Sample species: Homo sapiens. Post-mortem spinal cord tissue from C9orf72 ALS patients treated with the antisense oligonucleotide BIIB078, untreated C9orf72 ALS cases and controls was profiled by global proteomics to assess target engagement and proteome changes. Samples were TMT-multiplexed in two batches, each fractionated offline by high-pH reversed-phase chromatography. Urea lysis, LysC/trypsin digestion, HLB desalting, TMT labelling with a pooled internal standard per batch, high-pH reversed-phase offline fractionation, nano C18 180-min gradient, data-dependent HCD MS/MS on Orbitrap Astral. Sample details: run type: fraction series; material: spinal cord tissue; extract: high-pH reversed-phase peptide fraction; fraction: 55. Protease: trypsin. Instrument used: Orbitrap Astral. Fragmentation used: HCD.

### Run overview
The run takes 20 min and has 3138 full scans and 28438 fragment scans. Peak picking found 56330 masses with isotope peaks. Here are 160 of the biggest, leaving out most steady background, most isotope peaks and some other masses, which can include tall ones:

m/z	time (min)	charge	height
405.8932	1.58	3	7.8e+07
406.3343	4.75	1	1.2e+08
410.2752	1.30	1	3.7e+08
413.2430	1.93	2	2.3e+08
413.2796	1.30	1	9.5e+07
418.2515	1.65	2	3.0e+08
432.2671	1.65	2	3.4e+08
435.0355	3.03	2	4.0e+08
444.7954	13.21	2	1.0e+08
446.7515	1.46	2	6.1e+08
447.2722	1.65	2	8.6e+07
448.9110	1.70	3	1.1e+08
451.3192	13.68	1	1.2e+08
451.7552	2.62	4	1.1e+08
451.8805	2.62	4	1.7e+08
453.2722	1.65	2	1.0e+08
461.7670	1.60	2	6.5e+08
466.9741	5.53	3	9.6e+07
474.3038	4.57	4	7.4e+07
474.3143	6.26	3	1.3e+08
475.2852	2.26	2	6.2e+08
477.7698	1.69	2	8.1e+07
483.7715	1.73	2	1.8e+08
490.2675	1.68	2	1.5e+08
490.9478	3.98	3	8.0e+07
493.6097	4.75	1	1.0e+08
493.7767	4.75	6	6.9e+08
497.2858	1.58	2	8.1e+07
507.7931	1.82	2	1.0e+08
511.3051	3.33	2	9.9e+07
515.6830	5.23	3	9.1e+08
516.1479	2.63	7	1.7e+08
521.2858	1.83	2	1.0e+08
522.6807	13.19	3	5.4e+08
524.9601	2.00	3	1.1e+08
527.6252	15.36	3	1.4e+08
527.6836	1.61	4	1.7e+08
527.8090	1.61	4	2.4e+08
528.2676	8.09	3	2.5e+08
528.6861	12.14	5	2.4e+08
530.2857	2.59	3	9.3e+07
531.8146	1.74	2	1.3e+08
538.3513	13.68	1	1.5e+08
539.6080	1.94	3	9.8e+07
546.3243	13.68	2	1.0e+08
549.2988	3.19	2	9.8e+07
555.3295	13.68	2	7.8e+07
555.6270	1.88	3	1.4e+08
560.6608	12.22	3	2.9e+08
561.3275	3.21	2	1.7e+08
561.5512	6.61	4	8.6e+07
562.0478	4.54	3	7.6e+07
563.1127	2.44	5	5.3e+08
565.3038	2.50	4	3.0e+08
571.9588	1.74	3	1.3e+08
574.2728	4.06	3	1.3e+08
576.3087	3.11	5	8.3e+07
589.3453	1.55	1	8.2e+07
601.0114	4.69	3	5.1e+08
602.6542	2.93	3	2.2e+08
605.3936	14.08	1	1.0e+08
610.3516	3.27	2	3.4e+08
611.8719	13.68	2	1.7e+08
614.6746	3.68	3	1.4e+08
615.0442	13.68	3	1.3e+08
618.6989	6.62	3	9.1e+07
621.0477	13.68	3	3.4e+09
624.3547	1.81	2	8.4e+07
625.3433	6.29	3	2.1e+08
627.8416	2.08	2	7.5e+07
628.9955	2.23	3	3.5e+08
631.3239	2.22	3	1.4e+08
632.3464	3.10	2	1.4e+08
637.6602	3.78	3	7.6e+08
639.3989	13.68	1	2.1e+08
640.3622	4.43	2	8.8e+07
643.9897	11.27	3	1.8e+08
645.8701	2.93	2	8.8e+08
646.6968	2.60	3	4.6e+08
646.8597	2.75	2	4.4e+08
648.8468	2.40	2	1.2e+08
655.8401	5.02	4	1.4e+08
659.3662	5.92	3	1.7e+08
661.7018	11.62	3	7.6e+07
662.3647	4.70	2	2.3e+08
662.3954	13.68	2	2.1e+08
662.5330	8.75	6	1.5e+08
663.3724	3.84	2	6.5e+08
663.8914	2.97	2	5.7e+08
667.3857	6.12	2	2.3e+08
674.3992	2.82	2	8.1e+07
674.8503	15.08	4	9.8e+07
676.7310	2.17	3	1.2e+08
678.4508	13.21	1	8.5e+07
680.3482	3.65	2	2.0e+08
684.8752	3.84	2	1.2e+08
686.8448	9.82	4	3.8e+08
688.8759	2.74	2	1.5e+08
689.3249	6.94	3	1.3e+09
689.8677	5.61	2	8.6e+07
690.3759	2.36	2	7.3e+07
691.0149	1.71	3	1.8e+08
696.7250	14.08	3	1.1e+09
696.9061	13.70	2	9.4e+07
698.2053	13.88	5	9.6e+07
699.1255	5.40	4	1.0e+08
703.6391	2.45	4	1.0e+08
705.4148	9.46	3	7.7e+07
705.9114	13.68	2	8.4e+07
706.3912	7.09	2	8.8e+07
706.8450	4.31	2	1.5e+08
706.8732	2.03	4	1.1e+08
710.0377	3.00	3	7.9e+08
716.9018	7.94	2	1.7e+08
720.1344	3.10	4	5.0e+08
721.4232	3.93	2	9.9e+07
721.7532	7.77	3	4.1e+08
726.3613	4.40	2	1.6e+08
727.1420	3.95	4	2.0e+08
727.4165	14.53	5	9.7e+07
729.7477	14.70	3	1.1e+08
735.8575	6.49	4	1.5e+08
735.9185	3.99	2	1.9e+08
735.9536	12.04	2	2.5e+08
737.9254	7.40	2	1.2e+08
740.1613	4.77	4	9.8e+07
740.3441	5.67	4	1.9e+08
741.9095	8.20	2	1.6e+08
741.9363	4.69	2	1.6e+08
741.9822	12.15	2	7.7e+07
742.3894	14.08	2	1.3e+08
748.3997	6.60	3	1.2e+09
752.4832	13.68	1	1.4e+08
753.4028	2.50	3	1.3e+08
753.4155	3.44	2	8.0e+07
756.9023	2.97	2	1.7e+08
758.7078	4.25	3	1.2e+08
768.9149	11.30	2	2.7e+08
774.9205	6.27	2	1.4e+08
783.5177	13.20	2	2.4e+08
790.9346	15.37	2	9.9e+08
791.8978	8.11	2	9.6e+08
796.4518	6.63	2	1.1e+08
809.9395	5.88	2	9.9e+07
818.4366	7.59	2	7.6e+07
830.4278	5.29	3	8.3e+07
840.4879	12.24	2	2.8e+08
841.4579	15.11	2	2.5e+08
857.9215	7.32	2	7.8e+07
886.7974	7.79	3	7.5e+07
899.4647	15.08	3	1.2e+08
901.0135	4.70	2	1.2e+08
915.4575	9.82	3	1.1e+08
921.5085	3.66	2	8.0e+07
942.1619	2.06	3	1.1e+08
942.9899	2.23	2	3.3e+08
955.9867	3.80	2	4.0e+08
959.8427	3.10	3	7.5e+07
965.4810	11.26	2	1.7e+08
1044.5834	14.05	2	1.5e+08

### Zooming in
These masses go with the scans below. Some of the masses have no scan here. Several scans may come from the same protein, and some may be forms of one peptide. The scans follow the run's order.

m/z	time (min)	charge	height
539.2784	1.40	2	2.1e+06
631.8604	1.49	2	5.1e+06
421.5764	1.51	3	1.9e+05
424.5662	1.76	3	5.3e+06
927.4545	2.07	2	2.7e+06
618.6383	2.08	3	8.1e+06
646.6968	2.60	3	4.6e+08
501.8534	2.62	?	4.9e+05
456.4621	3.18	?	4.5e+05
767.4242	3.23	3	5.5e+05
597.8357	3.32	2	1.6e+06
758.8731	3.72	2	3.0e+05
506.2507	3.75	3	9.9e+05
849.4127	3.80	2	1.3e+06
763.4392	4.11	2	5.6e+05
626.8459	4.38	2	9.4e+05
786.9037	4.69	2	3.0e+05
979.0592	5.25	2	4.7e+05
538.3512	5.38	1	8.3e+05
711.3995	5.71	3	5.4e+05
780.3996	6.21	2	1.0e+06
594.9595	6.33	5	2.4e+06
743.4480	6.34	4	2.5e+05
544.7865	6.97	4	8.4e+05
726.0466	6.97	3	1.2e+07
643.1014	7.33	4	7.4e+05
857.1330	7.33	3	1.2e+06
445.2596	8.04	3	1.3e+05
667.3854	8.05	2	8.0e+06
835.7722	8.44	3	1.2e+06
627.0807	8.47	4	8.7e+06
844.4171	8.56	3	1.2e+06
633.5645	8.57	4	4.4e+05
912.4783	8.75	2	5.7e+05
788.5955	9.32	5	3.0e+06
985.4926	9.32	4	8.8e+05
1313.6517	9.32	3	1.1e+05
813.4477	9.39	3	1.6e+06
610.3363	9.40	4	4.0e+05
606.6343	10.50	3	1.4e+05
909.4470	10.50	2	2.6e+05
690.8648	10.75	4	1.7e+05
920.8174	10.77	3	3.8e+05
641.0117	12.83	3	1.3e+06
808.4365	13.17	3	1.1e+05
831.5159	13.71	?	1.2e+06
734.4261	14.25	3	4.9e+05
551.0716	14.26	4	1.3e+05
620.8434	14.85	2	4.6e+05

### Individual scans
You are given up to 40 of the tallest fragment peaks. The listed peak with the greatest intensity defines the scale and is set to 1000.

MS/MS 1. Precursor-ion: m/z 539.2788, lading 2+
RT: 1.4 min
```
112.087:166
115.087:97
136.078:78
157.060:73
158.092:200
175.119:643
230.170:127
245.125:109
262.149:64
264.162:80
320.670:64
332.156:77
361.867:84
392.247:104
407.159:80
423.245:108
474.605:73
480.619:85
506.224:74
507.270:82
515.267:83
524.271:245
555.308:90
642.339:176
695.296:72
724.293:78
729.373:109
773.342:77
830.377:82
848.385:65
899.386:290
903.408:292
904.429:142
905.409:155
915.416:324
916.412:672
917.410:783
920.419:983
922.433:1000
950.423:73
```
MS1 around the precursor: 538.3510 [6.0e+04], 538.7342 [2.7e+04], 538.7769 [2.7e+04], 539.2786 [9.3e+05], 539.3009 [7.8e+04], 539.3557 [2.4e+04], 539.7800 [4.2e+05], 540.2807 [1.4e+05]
Peak annotations:
m/z 175.119: y1
m/z 262.149: y2
m/z 392.247: b1
m/z 555.308: b2
m/z 642.339: b3
m/z 729.373: b4
m/z 158.092: y1-NH3
m/z 245.125: y2-NH3
m/z 332.156: y3-NH3
m/z 506.224: y5-NH3
m/z 112.087: Imm-R-NH3
m/z 136.078: Imm-Y
Peptide candidates:
1. [TMTpro]-SYSSSSR 0.99
Source protein: Peripherin (PRPH, P41219) (or a close relative)

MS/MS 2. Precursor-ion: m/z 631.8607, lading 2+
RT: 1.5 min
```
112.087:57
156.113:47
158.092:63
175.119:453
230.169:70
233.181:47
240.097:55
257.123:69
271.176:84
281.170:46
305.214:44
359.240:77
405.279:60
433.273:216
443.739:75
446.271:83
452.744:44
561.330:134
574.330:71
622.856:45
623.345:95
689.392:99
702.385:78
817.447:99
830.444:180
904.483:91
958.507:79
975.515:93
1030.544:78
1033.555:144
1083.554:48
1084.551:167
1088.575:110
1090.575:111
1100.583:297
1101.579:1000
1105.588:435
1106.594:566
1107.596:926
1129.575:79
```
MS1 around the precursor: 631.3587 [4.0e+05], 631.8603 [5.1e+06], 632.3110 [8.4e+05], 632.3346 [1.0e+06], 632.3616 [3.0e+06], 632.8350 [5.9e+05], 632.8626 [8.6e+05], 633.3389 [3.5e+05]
Peak annotations:
m/z 175.119: y1
m/z 359.240: y3
m/z 446.271: y4
m/z 574.330: y5
m/z 702.385: y6
m/z 830.444: y7
m/z 433.273: b1
m/z 561.330: b2
m/z 689.392: b3
m/z 817.447: b4
m/z 904.483: b5
m/z 975.515: b6
m/z 158.092: y1-NH3
m/z 271.176: y2-NH3
m/z 405.279: a1
m/z 622.856: precursor-H2O++
m/z 623.345: precursor-NH3++
m/z 112.087: Imm-R-NH3
m/z 305.214: tag ion
Peptide candidates:
1. [TMTpro]-QQQQSALR 0.99
Source protein: Myosin-14 (MYH14, Q7Z406)

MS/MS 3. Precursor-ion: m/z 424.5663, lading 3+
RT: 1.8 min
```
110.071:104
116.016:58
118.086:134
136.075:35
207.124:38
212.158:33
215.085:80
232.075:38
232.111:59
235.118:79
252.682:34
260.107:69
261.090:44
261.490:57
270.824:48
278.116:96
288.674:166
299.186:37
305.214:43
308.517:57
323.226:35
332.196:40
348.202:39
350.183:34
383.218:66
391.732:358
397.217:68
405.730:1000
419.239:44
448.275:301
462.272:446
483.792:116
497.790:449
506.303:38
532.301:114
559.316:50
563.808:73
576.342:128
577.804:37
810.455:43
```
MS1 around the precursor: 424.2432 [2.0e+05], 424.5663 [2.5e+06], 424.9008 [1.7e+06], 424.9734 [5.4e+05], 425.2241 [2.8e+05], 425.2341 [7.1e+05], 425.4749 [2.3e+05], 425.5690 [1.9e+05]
Peak annotations:
m/z 118.086: y1
m/z 278.116: y2
m/z 576.342: b2
m/z 288.674: b2++
m/z 810.455: b4
m/z 405.730: b4++
m/z 462.272: b5++
m/z 497.790: b6++
m/z 577.804: b7++
m/z 260.107: y2-H2O
m/z 559.316: b2-NH3
m/z 397.217: b4-NH3++
m/z 207.124: PH-CO internal
m/z 232.075: AC[Carbamidomethyl] internal
m/z 235.118: PH internal
m/z 348.202: PHL internal
m/z 419.239: PHLA internal
m/z 110.071: Imm-H
m/z 305.214: tag ion
Peptide candidates:
1. [TMTpro]-RDPHLAC[Carbamidomethyl]V 0.99
Source protein: Clathrin heavy chain 1 (CLTC, Q00610) (or a close relative)

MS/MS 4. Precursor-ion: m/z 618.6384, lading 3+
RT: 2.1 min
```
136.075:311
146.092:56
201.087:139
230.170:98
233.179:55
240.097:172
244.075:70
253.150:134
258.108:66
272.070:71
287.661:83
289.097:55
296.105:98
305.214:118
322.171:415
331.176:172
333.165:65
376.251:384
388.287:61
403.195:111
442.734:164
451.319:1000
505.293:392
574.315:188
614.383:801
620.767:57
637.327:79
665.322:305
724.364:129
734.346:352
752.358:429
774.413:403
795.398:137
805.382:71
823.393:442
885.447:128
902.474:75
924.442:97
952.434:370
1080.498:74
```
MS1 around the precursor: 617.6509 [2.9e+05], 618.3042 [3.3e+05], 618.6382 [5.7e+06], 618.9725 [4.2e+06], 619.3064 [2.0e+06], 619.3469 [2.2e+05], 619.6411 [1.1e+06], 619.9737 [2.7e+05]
Peak annotations:
m/z 451.319: y1
m/z 614.383: y2
m/z 774.413: y3
m/z 902.474: y4
m/z 376.251: b1
m/z 505.293: b2
m/z 665.322: b3
m/z 752.358: b4
m/z 823.393: b5
m/z 952.434: b6
m/z 1080.498: b7
m/z 885.447: y4-NH3
m/z 734.346: b4-H2O
m/z 805.382: b5-H2O
m/z 637.327: a3
m/z 724.364: a4
m/z 795.398: a5
m/z 924.442: a6
m/z 201.087: AE internal
m/z 240.097: EQ-H2O internal
m/z 258.108: EQ internal
m/z 289.097: QC[Carbamidomethyl] internal
m/z 136.075: Imm-Y
m/z 305.214: tag ion
Peptide candidates:
1. [TMTpro]-AEC[Carbamidomethyl]SAEQC[Carbamidomethyl]YK[TMTpro] 0.99
Source protein: NADP-dependent malic enzyme (ME1, P48163)

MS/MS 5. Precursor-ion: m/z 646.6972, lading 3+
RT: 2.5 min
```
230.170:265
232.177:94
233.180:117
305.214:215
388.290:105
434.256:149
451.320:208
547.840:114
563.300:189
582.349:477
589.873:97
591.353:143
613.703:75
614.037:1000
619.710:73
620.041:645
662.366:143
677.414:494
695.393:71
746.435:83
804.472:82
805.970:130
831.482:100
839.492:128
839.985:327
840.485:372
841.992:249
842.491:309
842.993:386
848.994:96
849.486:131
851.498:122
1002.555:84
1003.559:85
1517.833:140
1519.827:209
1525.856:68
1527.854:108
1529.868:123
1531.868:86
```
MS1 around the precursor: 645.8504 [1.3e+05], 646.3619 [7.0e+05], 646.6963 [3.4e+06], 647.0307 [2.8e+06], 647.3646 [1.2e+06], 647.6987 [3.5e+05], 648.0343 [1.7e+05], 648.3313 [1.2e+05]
Peak annotations: nothing assigned
Peptide candidates: none found

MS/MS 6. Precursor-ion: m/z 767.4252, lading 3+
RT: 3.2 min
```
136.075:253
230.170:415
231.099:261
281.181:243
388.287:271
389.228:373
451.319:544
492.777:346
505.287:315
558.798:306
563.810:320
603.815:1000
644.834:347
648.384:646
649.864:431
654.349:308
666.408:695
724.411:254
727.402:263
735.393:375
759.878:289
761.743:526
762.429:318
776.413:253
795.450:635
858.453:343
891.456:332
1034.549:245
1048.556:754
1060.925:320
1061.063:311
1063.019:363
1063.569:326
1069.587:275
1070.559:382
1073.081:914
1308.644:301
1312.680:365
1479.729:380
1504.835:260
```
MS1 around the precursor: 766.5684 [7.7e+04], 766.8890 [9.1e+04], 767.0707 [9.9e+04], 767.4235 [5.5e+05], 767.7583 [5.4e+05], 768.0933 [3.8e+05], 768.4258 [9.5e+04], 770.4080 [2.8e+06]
Peak annotations:
m/z 451.319: y1
m/z 666.408: y3
m/z 795.450: y4
m/z 776.413: y11++
m/z 891.456: y13++
m/z 648.384: b3
m/z 603.815: b8++
m/z 389.228: y4-H2O++
m/z 644.834: b9-NH3++
m/z 761.743: precursor-NH3+++
Peptide candidates:
1. [TMTpro]-TIETRN[Deamidated]GEVVTESQK[TMTpro] 0.95
Source protein: Peripherin (PRPH, P41219)

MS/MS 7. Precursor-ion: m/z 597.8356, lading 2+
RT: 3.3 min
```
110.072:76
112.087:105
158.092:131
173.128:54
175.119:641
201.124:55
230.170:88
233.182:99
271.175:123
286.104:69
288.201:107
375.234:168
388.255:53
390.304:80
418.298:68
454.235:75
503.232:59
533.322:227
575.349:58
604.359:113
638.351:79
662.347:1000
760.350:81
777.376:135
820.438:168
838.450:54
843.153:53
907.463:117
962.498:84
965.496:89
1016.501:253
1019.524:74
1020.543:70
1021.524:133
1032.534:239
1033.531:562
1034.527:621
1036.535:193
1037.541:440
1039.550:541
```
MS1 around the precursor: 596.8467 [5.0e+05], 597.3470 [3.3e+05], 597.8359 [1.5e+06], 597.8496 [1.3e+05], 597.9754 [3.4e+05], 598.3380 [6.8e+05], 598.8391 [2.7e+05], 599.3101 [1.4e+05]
Peak annotations:
m/z 175.119: y1
m/z 288.201: y2
m/z 375.234: y3
m/z 662.347: y6
m/z 777.376: y7
m/z 418.298: b1
m/z 533.322: b2
m/z 604.359: b3
m/z 820.438: b5
m/z 907.463: b6
m/z 1020.543: b7
m/z 158.092: y1-NH3
m/z 271.175: y2-NH3
m/z 760.350: y7-NH3
m/z 390.304: a1
m/z 173.128: SL-CO internal
m/z 201.124: SL internal
m/z 112.087: Imm-R-NH3
Peptide candidates:
1. [TMTpro]-LDASESLR 0.99
Source protein: Clathrin heavy chain 1 (CLTC, Q00610)

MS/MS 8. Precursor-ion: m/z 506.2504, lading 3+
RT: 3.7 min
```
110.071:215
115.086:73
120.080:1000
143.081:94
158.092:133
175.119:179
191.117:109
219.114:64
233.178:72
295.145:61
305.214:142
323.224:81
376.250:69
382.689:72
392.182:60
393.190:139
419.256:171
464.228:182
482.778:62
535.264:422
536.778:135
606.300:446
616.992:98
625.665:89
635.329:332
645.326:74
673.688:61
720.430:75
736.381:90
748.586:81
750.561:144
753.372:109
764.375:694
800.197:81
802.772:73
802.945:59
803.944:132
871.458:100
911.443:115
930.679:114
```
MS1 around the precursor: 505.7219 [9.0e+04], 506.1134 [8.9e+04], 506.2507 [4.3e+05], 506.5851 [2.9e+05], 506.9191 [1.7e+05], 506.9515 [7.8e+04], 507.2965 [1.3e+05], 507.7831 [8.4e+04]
Peak annotations:
m/z 175.119: y1
m/z 393.190: y3
m/z 464.228: y4
m/z 535.264: y5
m/z 606.300: y6
m/z 753.372: y7
m/z 419.256: b1
m/z 635.329: b3
m/z 764.375: b4
m/z 911.443: b5
m/z 158.092: y1-NH3
m/z 295.145: y6-NH3++
m/z 736.381: a4
m/z 115.086: AA-CO internal
m/z 143.081: AA internal
m/z 191.117: FA-CO internal
m/z 219.114: FA internal
m/z 120.080: Imm-F
m/z 305.214: tag ion
Peptide candidates:
1. [TMTpro]-NSEEFAAAMSR 0.99
Source protein: Apolipoprotein B-100 (APOB, P04114)

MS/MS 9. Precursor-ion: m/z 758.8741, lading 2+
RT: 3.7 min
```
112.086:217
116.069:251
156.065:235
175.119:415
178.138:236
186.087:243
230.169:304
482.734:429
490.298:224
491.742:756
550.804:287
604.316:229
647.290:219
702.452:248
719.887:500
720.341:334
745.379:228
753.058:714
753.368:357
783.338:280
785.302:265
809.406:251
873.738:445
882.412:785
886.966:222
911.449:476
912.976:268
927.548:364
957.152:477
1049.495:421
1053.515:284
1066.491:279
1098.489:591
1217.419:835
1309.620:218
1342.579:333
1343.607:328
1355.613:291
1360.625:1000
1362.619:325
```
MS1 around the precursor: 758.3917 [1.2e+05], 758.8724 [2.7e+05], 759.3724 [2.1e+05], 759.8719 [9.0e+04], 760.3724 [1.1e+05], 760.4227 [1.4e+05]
Same neutral mass as scan 8, at another charge and at about the same time. Recurring here: scan 8's b5, y1 and y7.
Peak annotations:
m/z 175.119: y1
m/z 753.368: y7
m/z 882.412: y8
m/z 1098.489: y10
m/z 911.449: b5
m/z 1053.515: b7
m/z 112.086: Imm-R-NH3
Peptide candidates:
1. [TMTpro]-NSEEFAAAMSR 0.99
Source protein: Apolipoprotein B-100 (APOB, P04114)

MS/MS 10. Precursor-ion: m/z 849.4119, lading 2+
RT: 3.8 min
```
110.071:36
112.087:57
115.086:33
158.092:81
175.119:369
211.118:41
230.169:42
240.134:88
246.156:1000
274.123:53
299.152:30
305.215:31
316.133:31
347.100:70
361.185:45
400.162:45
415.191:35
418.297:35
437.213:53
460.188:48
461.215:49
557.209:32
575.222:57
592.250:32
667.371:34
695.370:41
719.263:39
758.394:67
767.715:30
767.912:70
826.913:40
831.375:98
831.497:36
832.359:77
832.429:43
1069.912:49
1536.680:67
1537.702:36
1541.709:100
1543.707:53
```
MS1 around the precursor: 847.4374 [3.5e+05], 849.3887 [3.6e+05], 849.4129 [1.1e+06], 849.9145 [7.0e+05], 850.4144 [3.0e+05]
Peak annotations:
m/z 175.119: y1
m/z 437.213: y3
m/z 695.370: b3
m/z 832.429: b4
m/z 158.092: y1-NH3
m/z 667.371: a3
m/z 110.071: Imm-H
m/z 112.087: Imm-R-NH3
m/z 305.215: tag ion
Peptide candidates:
1. [TMTpro]-NFEHLNSDFDR 0.90
Source protein: NADP-dependent malic enzyme (ME1, P48163)

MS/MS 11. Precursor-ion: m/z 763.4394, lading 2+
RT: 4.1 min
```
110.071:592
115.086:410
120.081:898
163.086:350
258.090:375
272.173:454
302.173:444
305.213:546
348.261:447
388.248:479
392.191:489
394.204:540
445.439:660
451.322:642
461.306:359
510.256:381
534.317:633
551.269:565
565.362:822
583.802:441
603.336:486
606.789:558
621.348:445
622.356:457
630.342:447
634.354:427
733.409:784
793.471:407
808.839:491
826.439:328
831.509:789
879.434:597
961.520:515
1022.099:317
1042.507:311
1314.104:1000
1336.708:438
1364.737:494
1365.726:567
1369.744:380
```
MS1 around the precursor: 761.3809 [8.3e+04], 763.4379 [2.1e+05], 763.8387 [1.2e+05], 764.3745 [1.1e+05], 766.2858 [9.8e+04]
Peak annotations:
m/z 451.322: y1
m/z 565.362: y2
m/z 793.471: y4
m/z 733.409: b4
m/z 961.520: b6
m/z 348.261: a1
m/z 305.213: tag ion
Peptide candidates:
1. [TMTpro]-AELDEVNK[TMTpro] 0.90
Source protein: Lamin-B2 (LMNB2, Q03252)

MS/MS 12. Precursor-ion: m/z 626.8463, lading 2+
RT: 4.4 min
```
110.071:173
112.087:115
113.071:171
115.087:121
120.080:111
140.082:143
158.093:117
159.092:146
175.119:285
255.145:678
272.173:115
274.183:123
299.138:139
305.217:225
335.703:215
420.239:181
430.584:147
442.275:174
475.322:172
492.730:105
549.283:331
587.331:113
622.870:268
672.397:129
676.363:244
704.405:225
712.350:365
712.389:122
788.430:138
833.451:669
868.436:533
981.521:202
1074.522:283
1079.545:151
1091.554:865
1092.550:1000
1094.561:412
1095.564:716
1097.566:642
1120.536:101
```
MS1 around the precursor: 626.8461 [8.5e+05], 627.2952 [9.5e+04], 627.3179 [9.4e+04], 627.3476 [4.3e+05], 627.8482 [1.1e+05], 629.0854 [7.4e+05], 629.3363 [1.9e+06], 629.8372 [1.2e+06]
Peak annotations:
m/z 175.119: y1
m/z 272.173: y2
m/z 442.275: y4
m/z 704.405: y6
m/z 833.451: y7
m/z 420.239: b1
m/z 549.283: b2
m/z 712.350: b3
m/z 868.436: b5
m/z 981.521: b6
m/z 158.093: y1-NH3
m/z 255.145: y2-NH3
m/z 112.087: Imm-R-NH3
m/z 305.217: tag ion
Peptide candidates:
1. [TMTpro]-DEYVGLPR 0.99
Source protein: Glucosamine-6-phosphate deaminase 1 (GNPDA1, P46926) (or a close relative)

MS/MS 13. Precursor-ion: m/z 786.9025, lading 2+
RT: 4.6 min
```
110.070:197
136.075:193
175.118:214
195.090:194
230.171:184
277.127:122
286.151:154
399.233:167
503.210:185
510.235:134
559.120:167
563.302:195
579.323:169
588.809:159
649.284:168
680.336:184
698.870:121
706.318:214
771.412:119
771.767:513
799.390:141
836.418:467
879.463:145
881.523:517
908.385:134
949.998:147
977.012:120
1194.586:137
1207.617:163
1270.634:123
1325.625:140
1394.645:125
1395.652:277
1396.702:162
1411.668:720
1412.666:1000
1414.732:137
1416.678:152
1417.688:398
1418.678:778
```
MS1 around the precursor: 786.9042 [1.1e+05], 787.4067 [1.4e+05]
Peak annotations:
m/z 175.118: y1
m/z 579.323: y4
m/z 879.463: y8
m/z 563.302: b2
m/z 836.418: b5
m/z 1270.634: b9
m/z 286.151: y2-NH3
m/z 399.233: y3-NH3
m/z 136.075: Imm-Y
Peptide candidates:
1. [TMTpro]-EEMAASAYLQR 0.99
Source protein: Junction-mediating and -regulatory protein (JMY, Q8N9B5)

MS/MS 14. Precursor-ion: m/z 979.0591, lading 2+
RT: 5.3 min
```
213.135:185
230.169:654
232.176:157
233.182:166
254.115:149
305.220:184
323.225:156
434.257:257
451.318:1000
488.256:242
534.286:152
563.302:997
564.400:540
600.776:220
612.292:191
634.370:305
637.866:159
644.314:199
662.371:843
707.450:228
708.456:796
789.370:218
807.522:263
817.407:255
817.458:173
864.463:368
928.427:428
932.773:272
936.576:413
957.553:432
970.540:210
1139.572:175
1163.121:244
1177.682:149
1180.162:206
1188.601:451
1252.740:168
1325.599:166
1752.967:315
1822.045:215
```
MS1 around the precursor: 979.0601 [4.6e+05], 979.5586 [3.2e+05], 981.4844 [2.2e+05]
Peak annotations:
m/z 451.318: y1
m/z 564.400: y2
m/z 708.456: y4
m/z 807.522: y5
m/z 936.576: y6
m/z 434.257: b1
m/z 563.302: b2
m/z 662.371: b3
m/z 864.463: b5
m/z 634.370: a3
Peptide candidates:
1. [TMTpro]-EEVTTREVSGIK[TMTpro] isolated at M+1 0.90
Source protein: Lamin-B2 (LMNB2, Q03252)

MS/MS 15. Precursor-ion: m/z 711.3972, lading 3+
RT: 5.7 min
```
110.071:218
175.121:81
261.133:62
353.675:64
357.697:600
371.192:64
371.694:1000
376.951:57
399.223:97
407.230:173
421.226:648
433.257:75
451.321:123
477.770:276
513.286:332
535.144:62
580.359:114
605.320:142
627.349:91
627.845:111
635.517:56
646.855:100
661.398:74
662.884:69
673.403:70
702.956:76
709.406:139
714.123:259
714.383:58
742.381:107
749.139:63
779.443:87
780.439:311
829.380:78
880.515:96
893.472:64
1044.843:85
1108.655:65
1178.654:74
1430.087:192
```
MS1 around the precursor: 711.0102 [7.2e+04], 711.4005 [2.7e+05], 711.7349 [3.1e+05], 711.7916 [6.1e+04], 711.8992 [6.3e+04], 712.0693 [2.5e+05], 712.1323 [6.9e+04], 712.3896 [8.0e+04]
Peak annotations:
m/z 451.321: y1
m/z 580.359: y2
m/z 709.406: y3
m/z 780.439: y4
m/z 1178.654: y8
m/z 605.320: b3
m/z 742.381: b4
m/z 371.694: b4++
m/z 421.226: b5++
m/z 477.770: b6++
m/z 513.286: b7++
m/z 627.349: b9++
m/z 714.383: a4
m/z 399.223: AVEV internal
m/z 110.071: Imm-H
m/z 627.845: b9++ isotope
Peptide candidates:
1. [TMTpro]-QDGHVLAVEVAEEK[TMTpro] 0.99
Source protein: Calmin (CLMN, Q96JQ2)

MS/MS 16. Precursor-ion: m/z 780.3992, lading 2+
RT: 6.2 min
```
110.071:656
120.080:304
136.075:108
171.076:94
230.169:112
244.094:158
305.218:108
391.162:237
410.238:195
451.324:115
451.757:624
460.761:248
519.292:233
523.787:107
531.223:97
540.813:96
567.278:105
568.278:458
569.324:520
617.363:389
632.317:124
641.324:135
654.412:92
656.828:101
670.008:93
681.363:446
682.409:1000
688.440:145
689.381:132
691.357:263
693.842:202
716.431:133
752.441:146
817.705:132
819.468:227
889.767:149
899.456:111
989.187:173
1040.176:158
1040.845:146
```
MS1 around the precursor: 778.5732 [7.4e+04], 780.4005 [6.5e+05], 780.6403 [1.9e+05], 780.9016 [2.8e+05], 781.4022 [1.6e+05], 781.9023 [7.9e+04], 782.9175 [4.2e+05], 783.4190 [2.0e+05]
Peak annotations:
m/z 569.324: b2
m/z 682.409: b3
m/z 819.468: b4
m/z 460.761: b5++
m/z 451.757: b5-H2O++
m/z 641.324: b8-H2O++
m/z 654.412: a3
m/z 531.223: HTYE internal
m/z 110.071: Imm-H
m/z 136.075: Imm-Y
Peptide candidates:
1. [TMTpro]-TYLHTYESEI 0.90
Source protein: Autotaxin (ENPP2, Q13822)

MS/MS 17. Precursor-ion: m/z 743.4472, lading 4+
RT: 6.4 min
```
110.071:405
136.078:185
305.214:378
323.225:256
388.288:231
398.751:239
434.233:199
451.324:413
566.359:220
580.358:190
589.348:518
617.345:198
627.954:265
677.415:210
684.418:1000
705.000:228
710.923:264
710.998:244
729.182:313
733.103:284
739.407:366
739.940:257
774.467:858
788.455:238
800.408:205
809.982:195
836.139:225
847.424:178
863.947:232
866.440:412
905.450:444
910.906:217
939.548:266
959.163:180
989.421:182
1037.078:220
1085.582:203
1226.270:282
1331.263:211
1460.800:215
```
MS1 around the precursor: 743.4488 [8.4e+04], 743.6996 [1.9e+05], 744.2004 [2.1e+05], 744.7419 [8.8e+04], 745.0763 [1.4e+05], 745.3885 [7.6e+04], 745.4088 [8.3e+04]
Peak annotations:
m/z 451.324: y1
m/z 580.358: y2
m/z 677.415: y3
m/z 774.467: y4
m/z 684.418: b6++
m/z 733.103: b10+++
m/z 110.071: Imm-H
m/z 136.078: Imm-Y
m/z 305.214: tag ion
Peptide candidates:
1. [TMTpro]-K[TMTpro]PWLAYPHYK[TMTpro]PPEK[TMTpro] 0.90
Source protein: Prenylcysteine oxidase 1 (PCYOX1, Q9UHG3)

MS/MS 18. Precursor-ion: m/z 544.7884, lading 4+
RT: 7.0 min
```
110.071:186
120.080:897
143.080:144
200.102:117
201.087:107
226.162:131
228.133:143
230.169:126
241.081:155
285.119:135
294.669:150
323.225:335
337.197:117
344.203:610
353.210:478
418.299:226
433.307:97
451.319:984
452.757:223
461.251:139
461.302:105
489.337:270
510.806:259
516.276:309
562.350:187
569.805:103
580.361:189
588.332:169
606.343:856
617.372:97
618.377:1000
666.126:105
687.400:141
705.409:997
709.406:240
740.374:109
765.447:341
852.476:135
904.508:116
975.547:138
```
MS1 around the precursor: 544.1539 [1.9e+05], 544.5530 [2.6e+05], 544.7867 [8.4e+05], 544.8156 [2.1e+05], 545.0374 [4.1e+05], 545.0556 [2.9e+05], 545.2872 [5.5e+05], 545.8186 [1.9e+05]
Peak annotations:
m/z 451.319: y1
m/z 226.162: y1++
m/z 580.361: y2
m/z 709.406: y3
m/z 418.299: b1
m/z 489.337: b2
m/z 618.377: b3
m/z 765.447: b4
m/z 852.476: b5
m/z 433.307: y1-H2O
m/z 562.350: y2-H2O
m/z 143.080: AA internal
m/z 200.102: QA internal
m/z 201.087: AE internal
m/z 120.080: Imm-F
Peptide candidates:
1. [TMTpro]-LAEFSSQAAEEEEK[TMTpro] 0.99
Source protein: Myosin-14 (MYH14, Q7Z406)

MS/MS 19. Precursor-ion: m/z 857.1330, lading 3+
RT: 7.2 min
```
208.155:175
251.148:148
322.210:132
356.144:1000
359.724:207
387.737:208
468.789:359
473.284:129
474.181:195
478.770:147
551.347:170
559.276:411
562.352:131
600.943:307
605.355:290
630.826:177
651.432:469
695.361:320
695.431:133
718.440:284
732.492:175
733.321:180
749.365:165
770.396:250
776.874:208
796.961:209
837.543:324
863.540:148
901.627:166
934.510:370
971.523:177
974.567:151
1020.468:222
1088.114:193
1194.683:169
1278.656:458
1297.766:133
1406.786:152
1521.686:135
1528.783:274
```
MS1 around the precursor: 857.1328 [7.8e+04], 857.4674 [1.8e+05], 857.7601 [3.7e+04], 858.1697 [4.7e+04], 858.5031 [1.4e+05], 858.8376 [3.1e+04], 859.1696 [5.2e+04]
Peak annotations:
m/z 651.432: y3
m/z 837.543: y5
m/z 1194.683: y8
m/z 1406.786: y10
m/z 605.355: b3
m/z 718.440: b4
m/z 934.510: b6
m/z 1278.656: b9
m/z 732.492: y4-H2O
m/z 356.144: PEE internal
m/z 474.181: ETQD internal
Peptide candidates:
1. [TMTpro]-QTALSETQDPEEVSVTVK[TMTpro] 0.90
Source protein: Clathrin heavy chain 1 (CLTC, Q00610)

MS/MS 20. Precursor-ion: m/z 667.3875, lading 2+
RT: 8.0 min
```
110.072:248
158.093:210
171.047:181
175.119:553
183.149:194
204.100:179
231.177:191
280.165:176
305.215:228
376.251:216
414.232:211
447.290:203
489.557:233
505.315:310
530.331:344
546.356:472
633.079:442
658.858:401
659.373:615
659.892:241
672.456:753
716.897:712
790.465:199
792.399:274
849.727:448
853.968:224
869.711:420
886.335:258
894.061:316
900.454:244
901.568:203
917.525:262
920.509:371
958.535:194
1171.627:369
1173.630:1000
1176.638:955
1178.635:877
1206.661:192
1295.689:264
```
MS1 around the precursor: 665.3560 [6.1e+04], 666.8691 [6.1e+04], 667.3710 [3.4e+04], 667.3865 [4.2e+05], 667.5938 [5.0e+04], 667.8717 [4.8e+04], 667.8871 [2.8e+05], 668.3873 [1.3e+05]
Peak annotations:
m/z 175.119: y1
m/z 530.331: y4
m/z 659.373: y5
m/z 376.251: b1
m/z 447.290: b2
m/z 546.356: b3
m/z 917.525: b6
m/z 158.093: y1-NH3
m/z 305.215: tag ion
Peptide candidates:
1. [TMTpro]-AAVEELLER 0.99
Source protein: Tubulin-specific chaperone C (TBCC, Q15814)

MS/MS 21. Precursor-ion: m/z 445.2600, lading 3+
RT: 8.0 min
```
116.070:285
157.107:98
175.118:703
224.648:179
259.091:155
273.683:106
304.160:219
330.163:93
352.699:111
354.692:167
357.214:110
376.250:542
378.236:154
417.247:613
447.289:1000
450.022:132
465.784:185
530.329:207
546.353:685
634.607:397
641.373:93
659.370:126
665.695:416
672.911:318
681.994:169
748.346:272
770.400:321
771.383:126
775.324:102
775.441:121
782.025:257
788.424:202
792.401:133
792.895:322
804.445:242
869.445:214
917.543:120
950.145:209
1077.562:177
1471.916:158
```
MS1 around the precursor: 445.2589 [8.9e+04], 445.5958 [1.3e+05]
The same neutral mass as scan 20, in a different charge state and at about the same time. The peaks in common include scan 20's b1, b2, b3, b6, y1, y4 and y5.
Peak annotations:
m/z 175.118: y1
m/z 304.160: y2
m/z 417.247: y3
m/z 530.329: y4
m/z 659.370: y5
m/z 788.424: y6
m/z 376.250: b1
m/z 447.289: b2
m/z 546.353: b3
m/z 804.445: b5
m/z 917.543: b6
m/z 157.107: y1-H2O
m/z 641.373: y5-H2O
m/z 770.400: y6-H2O
m/z 771.383: y6-NH3
m/z 259.091: EE internal
Peptide candidates:
1. [TMTpro]-AAVEELLER 0.99
Source protein: Tubulin-specific chaperone C (TBCC, Q15814)

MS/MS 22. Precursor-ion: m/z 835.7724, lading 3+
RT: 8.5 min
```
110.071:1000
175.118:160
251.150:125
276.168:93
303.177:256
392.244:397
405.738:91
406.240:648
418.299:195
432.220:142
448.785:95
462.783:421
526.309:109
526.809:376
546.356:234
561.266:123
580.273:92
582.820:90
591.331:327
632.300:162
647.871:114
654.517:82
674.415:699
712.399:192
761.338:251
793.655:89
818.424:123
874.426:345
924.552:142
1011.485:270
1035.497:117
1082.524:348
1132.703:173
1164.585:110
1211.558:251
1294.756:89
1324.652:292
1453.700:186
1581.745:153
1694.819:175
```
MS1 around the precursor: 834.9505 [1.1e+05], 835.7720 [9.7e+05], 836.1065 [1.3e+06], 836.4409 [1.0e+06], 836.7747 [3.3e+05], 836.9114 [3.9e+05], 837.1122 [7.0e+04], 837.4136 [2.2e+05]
Peak annotations:
m/z 175.118: y1
m/z 303.177: y3
m/z 432.220: y4
m/z 561.266: y5
m/z 632.300: y6
m/z 761.338: y7
m/z 874.426: y8
m/z 1011.485: y9
m/z 1082.524: y10
m/z 1211.558: y11
m/z 1324.652: y12
m/z 1453.700: y13
m/z 1581.745: y14
m/z 1694.819: y15
m/z 418.299: b1
m/z 546.356: b2
m/z 674.415: b3
m/z 406.240: b4++
m/z 924.552: b5
m/z 462.783: b5++
m/z 526.809: b6++
m/z 591.331: b7++
m/z 1294.756: b8
m/z 647.871: b8++
m/z 712.399: b9++
m/z 1035.497: y18-H2O++
m/z 582.820: b7-NH3++
m/z 251.150: HI internal
m/z 110.071: Imm-H
Peptide candidates:
1. [TMTpro]-LQQHIQELEAHLEAEEGAR 0.99
Source protein: Myosin-14 (MYH14, Q7Z406)

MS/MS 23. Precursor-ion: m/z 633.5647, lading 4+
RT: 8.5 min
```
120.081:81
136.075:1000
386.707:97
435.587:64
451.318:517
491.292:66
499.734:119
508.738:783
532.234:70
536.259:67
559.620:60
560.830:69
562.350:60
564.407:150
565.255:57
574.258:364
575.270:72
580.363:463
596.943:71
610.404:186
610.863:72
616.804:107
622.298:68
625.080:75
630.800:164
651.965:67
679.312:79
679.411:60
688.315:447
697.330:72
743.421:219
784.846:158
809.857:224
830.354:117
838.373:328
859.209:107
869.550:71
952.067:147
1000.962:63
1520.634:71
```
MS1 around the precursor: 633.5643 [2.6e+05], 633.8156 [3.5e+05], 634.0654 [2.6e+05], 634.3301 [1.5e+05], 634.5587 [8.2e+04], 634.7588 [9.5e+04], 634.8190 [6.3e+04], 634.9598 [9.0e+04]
Peak annotations:
m/z 451.318: y1
m/z 580.363: y2
m/z 743.421: y3
m/z 491.292: b1
m/z 508.738: b6++
m/z 574.258: b7++
m/z 630.800: b8++
m/z 688.315: b9++
m/z 809.857: b11++
m/z 838.373: b12++
m/z 562.350: y2-H2O
m/z 499.734: b6-H2O++
m/z 565.255: b7-H2O++
m/z 679.312: b9-H2O++
m/z 136.075: Imm-Y
Peptide candidates:
1. [TMTpro]-WN[Deamidated]GHTDMIDQDGLYEK[TMTpro] 0.90
Source protein: Prenylcysteine oxidase 1 (PCYOX1, Q9UHG3)

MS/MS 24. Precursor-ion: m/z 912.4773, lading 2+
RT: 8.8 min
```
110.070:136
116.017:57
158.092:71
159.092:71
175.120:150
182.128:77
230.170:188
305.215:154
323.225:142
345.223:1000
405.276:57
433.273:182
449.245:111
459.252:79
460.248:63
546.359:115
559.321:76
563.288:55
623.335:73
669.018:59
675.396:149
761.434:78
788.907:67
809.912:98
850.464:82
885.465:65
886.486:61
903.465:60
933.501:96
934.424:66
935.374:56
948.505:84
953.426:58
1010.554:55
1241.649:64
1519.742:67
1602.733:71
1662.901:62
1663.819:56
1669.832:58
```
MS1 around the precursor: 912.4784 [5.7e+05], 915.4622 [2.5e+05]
Peak annotations:
m/z 175.120: y1
m/z 345.223: y3
m/z 460.248: y4
m/z 559.321: y5
m/z 433.273: b1
m/z 546.359: b2
m/z 675.396: b3
m/z 158.092: y1-NH3
m/z 1519.742: b11-NH3
m/z 405.276: a1
m/z 903.465: precursor-H2O++
m/z 305.215: tag ion
Peptide candidates:
1. [TMTpro]-QIQ[Deamidated]SLTC[Carbamidomethyl]EVDGLR 0.98
Source protein: Peripherin (PRPH, P41219)

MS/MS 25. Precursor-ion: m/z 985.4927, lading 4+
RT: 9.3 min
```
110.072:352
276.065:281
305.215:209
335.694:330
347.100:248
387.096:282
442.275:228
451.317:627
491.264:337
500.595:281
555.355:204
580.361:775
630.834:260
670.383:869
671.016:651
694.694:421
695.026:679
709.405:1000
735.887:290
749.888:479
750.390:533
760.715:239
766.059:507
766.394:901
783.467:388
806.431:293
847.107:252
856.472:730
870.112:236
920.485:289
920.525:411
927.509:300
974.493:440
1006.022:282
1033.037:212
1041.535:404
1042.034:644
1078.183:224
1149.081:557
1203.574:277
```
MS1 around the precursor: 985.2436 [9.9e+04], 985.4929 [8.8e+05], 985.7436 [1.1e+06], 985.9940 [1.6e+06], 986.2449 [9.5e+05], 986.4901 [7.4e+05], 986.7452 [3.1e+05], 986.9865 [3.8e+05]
Peak annotations:
m/z 451.317: y1
m/z 580.361: y2
m/z 709.405: y3
m/z 856.472: y4
m/z 927.509: y5
m/z 442.275: b1
m/z 555.355: b2
m/z 670.383: b3
m/z 335.694: b3++
m/z 783.467: b4
m/z 920.525: b5
m/z 630.834: b8++
m/z 749.888: b10++
m/z 806.431: b11++
m/z 920.485: b13++
m/z 1006.022: b15++
m/z 671.016: b15+++
m/z 1041.535: b16++
m/z 694.694: b16+++
m/z 766.059: b18+++
m/z 870.112: b21+++
m/z 276.065: C[Carbamidomethyl]D internal
m/z 347.100: C[Carbamidomethyl]DA internal
m/z 110.072: Imm-H
m/z 305.215: tag ion
m/z 695.026: b16+++ isotope
m/z 750.390: b10++ isotope
m/z 766.394: b18+++ isotope
m/z 1042.034: b16++ isotope
Peptide candidates:
1. [TMTpro]-HIDIHPENTHILDGNAVDLQAEC[Carbamidomethyl]DAFEEK[TMTpro] 0.99
Source protein: Glucosamine-6-phosphate deaminase 1 (GNPDA1, P46926)

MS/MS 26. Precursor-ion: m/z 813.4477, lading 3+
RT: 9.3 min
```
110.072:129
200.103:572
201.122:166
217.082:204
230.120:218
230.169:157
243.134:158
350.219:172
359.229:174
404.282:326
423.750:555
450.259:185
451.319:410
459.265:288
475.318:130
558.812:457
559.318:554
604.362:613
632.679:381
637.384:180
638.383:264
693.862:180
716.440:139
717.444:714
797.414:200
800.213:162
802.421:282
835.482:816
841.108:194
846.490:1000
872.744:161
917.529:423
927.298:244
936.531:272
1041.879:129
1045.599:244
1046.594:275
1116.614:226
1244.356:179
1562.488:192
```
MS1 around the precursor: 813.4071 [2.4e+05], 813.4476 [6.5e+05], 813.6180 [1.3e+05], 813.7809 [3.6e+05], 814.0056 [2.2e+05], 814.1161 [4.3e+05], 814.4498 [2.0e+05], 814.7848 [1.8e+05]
Peak annotations:
m/z 451.319: y1
m/z 637.384: y3
m/z 835.482: y5
m/z 936.531: y6
m/z 404.282: b1
m/z 475.318: b2
m/z 604.362: b3
m/z 717.444: b4
m/z 846.490: b5
m/z 917.529: b6
m/z 1116.614: b8
m/z 200.103: AQ internal
m/z 201.122: VT internal
m/z 217.082: SE internal
m/z 243.134: EL internal
Peptide candidates:
1. [TMTpro]-VAELEAQAASEVTPTGEK[TMTpro] 0.99
Source protein: Homer protein homolog 3 (HOMER3, Q9NSC5)

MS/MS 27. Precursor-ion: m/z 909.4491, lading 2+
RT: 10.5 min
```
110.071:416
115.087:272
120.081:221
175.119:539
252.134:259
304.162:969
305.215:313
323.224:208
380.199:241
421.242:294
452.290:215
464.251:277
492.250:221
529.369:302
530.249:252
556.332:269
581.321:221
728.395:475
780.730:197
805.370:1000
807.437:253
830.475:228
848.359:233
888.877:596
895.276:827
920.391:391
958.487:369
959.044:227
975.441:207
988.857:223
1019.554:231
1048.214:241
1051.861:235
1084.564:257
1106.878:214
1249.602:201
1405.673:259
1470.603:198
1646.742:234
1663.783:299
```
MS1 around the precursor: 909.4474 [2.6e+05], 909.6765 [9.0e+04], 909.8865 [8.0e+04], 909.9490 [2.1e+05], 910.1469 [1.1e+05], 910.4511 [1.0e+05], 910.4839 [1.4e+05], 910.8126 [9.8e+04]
Peak annotations:
m/z 175.119: y1
m/z 304.162: y2
m/z 805.370: y7
m/z 920.391: y8
m/z 581.321: b2
m/z 728.395: b3
m/z 1084.564: b7
m/z 120.081: Imm-F
m/z 305.215: tag ion
Peptide candidates:
1. [TMTpro]-FEFIGDAVTDDER 0.99
Source protein: Rho GTPase-activating protein 10 (ARHGAP10, A1A4S6)

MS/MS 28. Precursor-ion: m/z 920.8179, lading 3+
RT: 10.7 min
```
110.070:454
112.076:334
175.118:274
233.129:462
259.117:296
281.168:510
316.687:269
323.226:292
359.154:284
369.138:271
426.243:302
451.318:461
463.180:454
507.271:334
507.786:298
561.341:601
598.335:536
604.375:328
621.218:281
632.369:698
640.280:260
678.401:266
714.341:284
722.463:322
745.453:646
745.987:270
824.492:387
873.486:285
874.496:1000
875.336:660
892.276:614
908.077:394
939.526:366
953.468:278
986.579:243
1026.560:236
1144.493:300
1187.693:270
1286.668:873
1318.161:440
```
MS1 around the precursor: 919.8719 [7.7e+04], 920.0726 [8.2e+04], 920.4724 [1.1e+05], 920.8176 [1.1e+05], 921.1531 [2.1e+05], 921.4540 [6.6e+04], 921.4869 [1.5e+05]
Peak annotations:
m/z 175.118: y1
m/z 426.243: y4
m/z 598.335: y6
m/z 824.492: y8
m/z 939.526: y9
m/z 1026.560: y10
m/z 1286.668: y12
m/z 561.341: b2
m/z 632.369: b3
m/z 745.453: b4
m/z 874.496: b5
m/z 604.375: a3
m/z 359.154: TQE internal
m/z 463.180: PYSD internal
Peptide candidates:
1. [TMTpro]-QQAIELTQEEPYSDIIATPGPR 0.99
Source protein: Double-strand-break repair protein rad21 homolog (RAD21, O60216)

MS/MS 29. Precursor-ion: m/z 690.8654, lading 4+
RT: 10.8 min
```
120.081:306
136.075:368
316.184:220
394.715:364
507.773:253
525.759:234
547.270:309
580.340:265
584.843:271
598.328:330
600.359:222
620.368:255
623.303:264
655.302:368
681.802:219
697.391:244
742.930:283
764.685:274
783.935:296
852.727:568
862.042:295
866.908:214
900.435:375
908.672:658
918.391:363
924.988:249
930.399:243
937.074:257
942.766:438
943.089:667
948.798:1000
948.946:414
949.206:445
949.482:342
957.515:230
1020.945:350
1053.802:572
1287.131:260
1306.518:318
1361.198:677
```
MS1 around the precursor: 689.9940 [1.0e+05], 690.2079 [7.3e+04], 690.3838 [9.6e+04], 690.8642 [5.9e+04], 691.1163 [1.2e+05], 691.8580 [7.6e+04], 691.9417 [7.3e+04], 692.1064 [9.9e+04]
Peak annotations:
m/z 598.328: y6
m/z 136.075: Imm-Y
Peptide candidates:
1. [TMTpro]-QQAIELTQEEPYSDIIATPGPR 0.60
Source protein: Double-strand-break repair protein rad21 homolog (RAD21, O60216), if the peptide is right

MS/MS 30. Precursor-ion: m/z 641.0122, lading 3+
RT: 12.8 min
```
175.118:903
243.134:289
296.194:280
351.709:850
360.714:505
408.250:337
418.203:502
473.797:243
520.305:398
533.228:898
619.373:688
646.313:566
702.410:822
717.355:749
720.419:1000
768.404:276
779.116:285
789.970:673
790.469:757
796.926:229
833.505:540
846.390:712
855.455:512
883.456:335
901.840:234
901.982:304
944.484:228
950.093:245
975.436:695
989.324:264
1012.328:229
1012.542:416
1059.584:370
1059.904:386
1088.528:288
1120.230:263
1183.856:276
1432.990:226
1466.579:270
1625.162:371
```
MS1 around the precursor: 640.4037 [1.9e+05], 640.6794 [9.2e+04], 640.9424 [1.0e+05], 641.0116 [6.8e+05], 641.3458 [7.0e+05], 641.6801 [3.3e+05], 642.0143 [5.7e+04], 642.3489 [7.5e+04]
Peak annotations:
m/z 175.118: y1
m/z 418.203: y3
m/z 533.228: y4
m/z 646.313: y5
m/z 717.355: y6
m/z 846.390: y7
m/z 975.436: y8
m/z 1088.528: y9
m/z 520.305: b2
m/z 619.373: b3
m/z 720.419: b4
m/z 833.505: b5
m/z 702.410: b4-H2O
m/z 243.134: LE internal
Peptide candidates:
1. [TMTpro]-NTVTLLEEALDQDR 0.99
Source protein: Arf-GAP with SH3 domain, ANK repeat and PH domain-containing protein 1 (ASAP1, Q9ULH1)

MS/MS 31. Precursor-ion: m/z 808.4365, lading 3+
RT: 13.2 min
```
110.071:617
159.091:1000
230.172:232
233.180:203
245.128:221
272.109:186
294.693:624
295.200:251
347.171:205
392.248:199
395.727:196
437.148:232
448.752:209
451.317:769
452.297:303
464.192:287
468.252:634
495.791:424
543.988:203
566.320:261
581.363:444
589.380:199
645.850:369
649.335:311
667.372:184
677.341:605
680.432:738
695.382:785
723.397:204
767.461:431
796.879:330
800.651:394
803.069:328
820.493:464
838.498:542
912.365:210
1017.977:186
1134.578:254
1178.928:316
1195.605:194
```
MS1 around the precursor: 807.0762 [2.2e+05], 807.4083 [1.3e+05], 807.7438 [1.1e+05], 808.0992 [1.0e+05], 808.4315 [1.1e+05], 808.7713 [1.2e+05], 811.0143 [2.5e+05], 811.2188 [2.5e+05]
Peak annotations:
m/z 451.317: y1
m/z 294.693: y2++
m/z 495.791: y6++
m/z 581.363: b2
m/z 680.432: b3
m/z 767.461: b4
m/z 838.498: b5
m/z 820.493: b5-H2O
m/z 464.192: WYN internal
m/z 110.071: Imm-H
m/z 159.091: Imm-W
Peptide candidates:
1. [TMTpro]-YIVSAWYNMGMTLHK[TMTpro] isolated at M+1 0.99
Source protein: Protein Hook homolog 3 (HOOK3, Q86VS8)

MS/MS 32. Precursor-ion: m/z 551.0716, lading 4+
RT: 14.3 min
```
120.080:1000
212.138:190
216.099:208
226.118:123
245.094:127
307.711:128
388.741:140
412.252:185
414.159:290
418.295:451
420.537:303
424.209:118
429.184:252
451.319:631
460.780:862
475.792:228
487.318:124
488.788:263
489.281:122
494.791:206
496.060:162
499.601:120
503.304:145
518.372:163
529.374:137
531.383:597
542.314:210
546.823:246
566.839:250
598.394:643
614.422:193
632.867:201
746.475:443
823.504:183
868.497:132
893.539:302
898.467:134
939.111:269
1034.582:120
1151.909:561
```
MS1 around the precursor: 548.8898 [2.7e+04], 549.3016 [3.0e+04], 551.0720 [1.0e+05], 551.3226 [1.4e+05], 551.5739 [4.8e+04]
Peak annotations:
m/z 451.319: y1
m/z 598.394: y2
m/z 823.504: y4
m/z 412.252: y4++
m/z 460.780: y5++
m/z 418.295: b1
m/z 531.383: b2
m/z 746.475: b4
m/z 893.539: b5
m/z 614.422: b3-H2O
m/z 1034.582: b7-NH3
m/z 546.823: precursor-NH3++++
m/z 216.099: TN internal
m/z 226.118: PQ internal
m/z 120.080: Imm-F
Peptide candidates:
1. [TMTpro]-ILTNFTGVMPPQFK[TMTpro] 0.99
Source protein: CCR4-NOT transcription complex subunit 1 (CNOT1, A5YKK6)

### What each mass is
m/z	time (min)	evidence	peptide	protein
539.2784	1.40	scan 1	[TMTpro]-SYSSSSR	PRPH (or a close relative)
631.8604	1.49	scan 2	[TMTpro]-QQQQSALR	MYH14
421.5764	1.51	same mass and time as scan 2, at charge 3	[TMTpro]-QQQQSALR	MYH14
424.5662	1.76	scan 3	[TMTpro]-RDPHLAC[Carbamidomethyl]V	CLTC (or a close relative)
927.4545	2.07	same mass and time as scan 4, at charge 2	[TMTpro]-AEC[Carbamidomethyl]SAEQC[Carbamidomethyl]YK[TMTpro]	ME1
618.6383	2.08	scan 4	[TMTpro]-AEC[Carbamidomethyl]SAEQC[Carbamidomethyl]YK[TMTpro]	ME1
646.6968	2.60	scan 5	unlabelled	-
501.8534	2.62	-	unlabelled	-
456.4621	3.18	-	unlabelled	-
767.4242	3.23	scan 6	[TMTpro]-TIETRN[Deamidated]GEVVTESQK[TMTpro]	PRPH
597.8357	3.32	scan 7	[TMTpro]-LDASESLR	CLTC
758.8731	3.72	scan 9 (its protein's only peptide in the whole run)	[TMTpro]-NSEEFAAAMSR	APOB (rests on one peptide)
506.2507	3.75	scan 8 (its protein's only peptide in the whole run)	[TMTpro]-NSEEFAAAMSR	APOB (rests on one peptide)
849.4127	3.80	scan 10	[TMTpro]-NFEHLNSDFDR	ME1
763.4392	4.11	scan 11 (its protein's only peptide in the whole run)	[TMTpro]-AELDEVNK[TMTpro]	LMNB2 (rests on one peptide)
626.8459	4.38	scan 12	[TMTpro]-DEYVGLPR	GNPDA1 (or a close relative)
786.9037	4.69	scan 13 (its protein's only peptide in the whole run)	[TMTpro]-EEMAASAYLQR	JMY (rests on one peptide)
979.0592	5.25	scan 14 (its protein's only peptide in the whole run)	[TMTpro]-EEVTTREVSGIK[TMTpro] isolated at M+1	LMNB2 (rests on one peptide)
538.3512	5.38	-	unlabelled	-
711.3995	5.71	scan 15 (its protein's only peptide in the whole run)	[TMTpro]-QDGHVLAVEVAEEK[TMTpro]	CLMN (rests on one peptide)
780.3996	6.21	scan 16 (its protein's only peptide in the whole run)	[TMTpro]-TYLHTYESEI	ENPP2 (rests on one peptide)
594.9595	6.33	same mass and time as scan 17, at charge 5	[TMTpro]-K[TMTpro]PWLAYPHYK[TMTpro]PPEK[TMTpro]	PCYOX1
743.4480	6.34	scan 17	[TMTpro]-K[TMTpro]PWLAYPHYK[TMTpro]PPEK[TMTpro]	PCYOX1
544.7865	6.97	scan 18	[TMTpro]-LAEFSSQAAEEEEK[TMTpro]	MYH14
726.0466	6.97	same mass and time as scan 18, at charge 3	[TMTpro]-LAEFSSQAAEEEEK[TMTpro]	MYH14
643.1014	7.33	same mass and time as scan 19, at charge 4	[TMTpro]-QTALSETQDPEEVSVTVK[TMTpro]	CLTC
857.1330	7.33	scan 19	[TMTpro]-QTALSETQDPEEVSVTVK[TMTpro]	CLTC
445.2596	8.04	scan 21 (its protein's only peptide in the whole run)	[TMTpro]-AAVEELLER	TBCC (rests on one peptide)
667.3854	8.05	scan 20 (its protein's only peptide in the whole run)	[TMTpro]-AAVEELLER	TBCC (rests on one peptide)
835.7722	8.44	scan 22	[TMTpro]-LQQHIQELEAHLEAEEGAR	MYH14
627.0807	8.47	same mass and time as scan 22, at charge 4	[TMTpro]-LQQHIQELEAHLEAEEGAR	MYH14
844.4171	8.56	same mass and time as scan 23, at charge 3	[TMTpro]-WN[Deamidated]GHTDMIDQDGLYEK[TMTpro]	PCYOX1
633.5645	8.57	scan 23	[TMTpro]-WN[Deamidated]GHTDMIDQDGLYEK[TMTpro]	PCYOX1
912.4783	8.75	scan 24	[TMTpro]-QIQ[Deamidated]SLTC[Carbamidomethyl]EVDGLR	PRPH
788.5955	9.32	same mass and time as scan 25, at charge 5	[TMTpro]-HIDIHPENTHILDGNAVDLQAEC[Carbamidomethyl]DAFEEK[TMTpro]	GNPDA1
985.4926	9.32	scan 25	[TMTpro]-HIDIHPENTHILDGNAVDLQAEC[Carbamidomethyl]DAFEEK[TMTpro]	GNPDA1
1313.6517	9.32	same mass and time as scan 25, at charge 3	[TMTpro]-HIDIHPENTHILDGNAVDLQAEC[Carbamidomethyl]DAFEEK[TMTpro]	GNPDA1
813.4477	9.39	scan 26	[TMTpro]-VAELEAQAASEVTPTGEK[TMTpro]	HOMER3
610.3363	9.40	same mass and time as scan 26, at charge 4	[TMTpro]-VAELEAQAASEVTPTGEK[TMTpro]	HOMER3
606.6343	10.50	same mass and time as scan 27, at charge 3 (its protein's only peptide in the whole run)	[TMTpro]-FEFIGDAVTDDER	ARHGAP10 (rests on one peptide)
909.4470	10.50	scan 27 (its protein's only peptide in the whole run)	[TMTpro]-FEFIGDAVTDDER	ARHGAP10 (rests on one peptide)
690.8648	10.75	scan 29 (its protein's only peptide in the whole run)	[TMTpro]-QQAIELTQEEPYSDIIATPGPR (uncertain)	RAD21, if the peptide is right (rests on one peptide)
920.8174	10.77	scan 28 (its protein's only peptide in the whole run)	[TMTpro]-QQAIELTQEEPYSDIIATPGPR	RAD21 (rests on one peptide)
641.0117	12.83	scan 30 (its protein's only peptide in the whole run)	[TMTpro]-NTVTLLEEALDQDR	ASAP1 (rests on one peptide)
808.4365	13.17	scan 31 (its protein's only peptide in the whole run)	[TMTpro]-YIVSAWYNMGMTLHK[TMTpro] isolated at M+1	HOOK3 (rests on one peptide)
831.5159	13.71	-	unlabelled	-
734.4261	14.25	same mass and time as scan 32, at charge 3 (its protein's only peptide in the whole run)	[TMTpro]-ILTNFTGVMPPQFK[TMTpro]	CNOT1 (rests on one peptide)
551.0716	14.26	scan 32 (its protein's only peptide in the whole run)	[TMTpro]-ILTNFTGVMPPQFK[TMTpro]	CNOT1 (rests on one peptide)
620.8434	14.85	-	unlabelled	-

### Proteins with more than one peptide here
- Scans 1, 6 and 24: 3 peptides of Peripherin (PRPH, P41219). These scans cover residues 33-39, 318-330 and 442-456 of its 470 residues. 1 of the peptides could also come from a close relative.
- Scans 2, 18 and 22: 3 peptides of Myosin-14 (MYH14, Q7Z406). These scans cover residues 827-834, 965-983 and 1025-1038 of its 1995 residues.
- Scans 3, 7 and 19: 3 peptides of Clathrin heavy chain 1 (CLTC, Q00610). These scans cover residues 912-919, 976-993 and 1613-1620 of its 1675 residues. 1 of the peptides could also come from a close relative.
- Scans 4 and 10: 2 peptides of NADP-dependent malic enzyme (ME1, P48163). These scans cover residues 61-71 and 413-422 of its 572 residues.
- Scans 11 and 14: 2 peptides of Lamin-B2 (LMNB2, Q03252). These scans cover residues 82-93 and 126-133 of its 620 residues.
- Scans 12 and 25: 2 peptides of Glucosamine-6-phosphate deaminase 1 (GNPDA1, P46926). These scans cover residues 72-79 and 96-124 of its 289 residues. 1 of the peptides could also come from a close relative.
- Scans 17 and 23: 2 peptides of Prenylcysteine oxidase 1 (PCYOX1, Q9UHG3). These scans cover residues 431-444 and 485-500 of its 505 residues.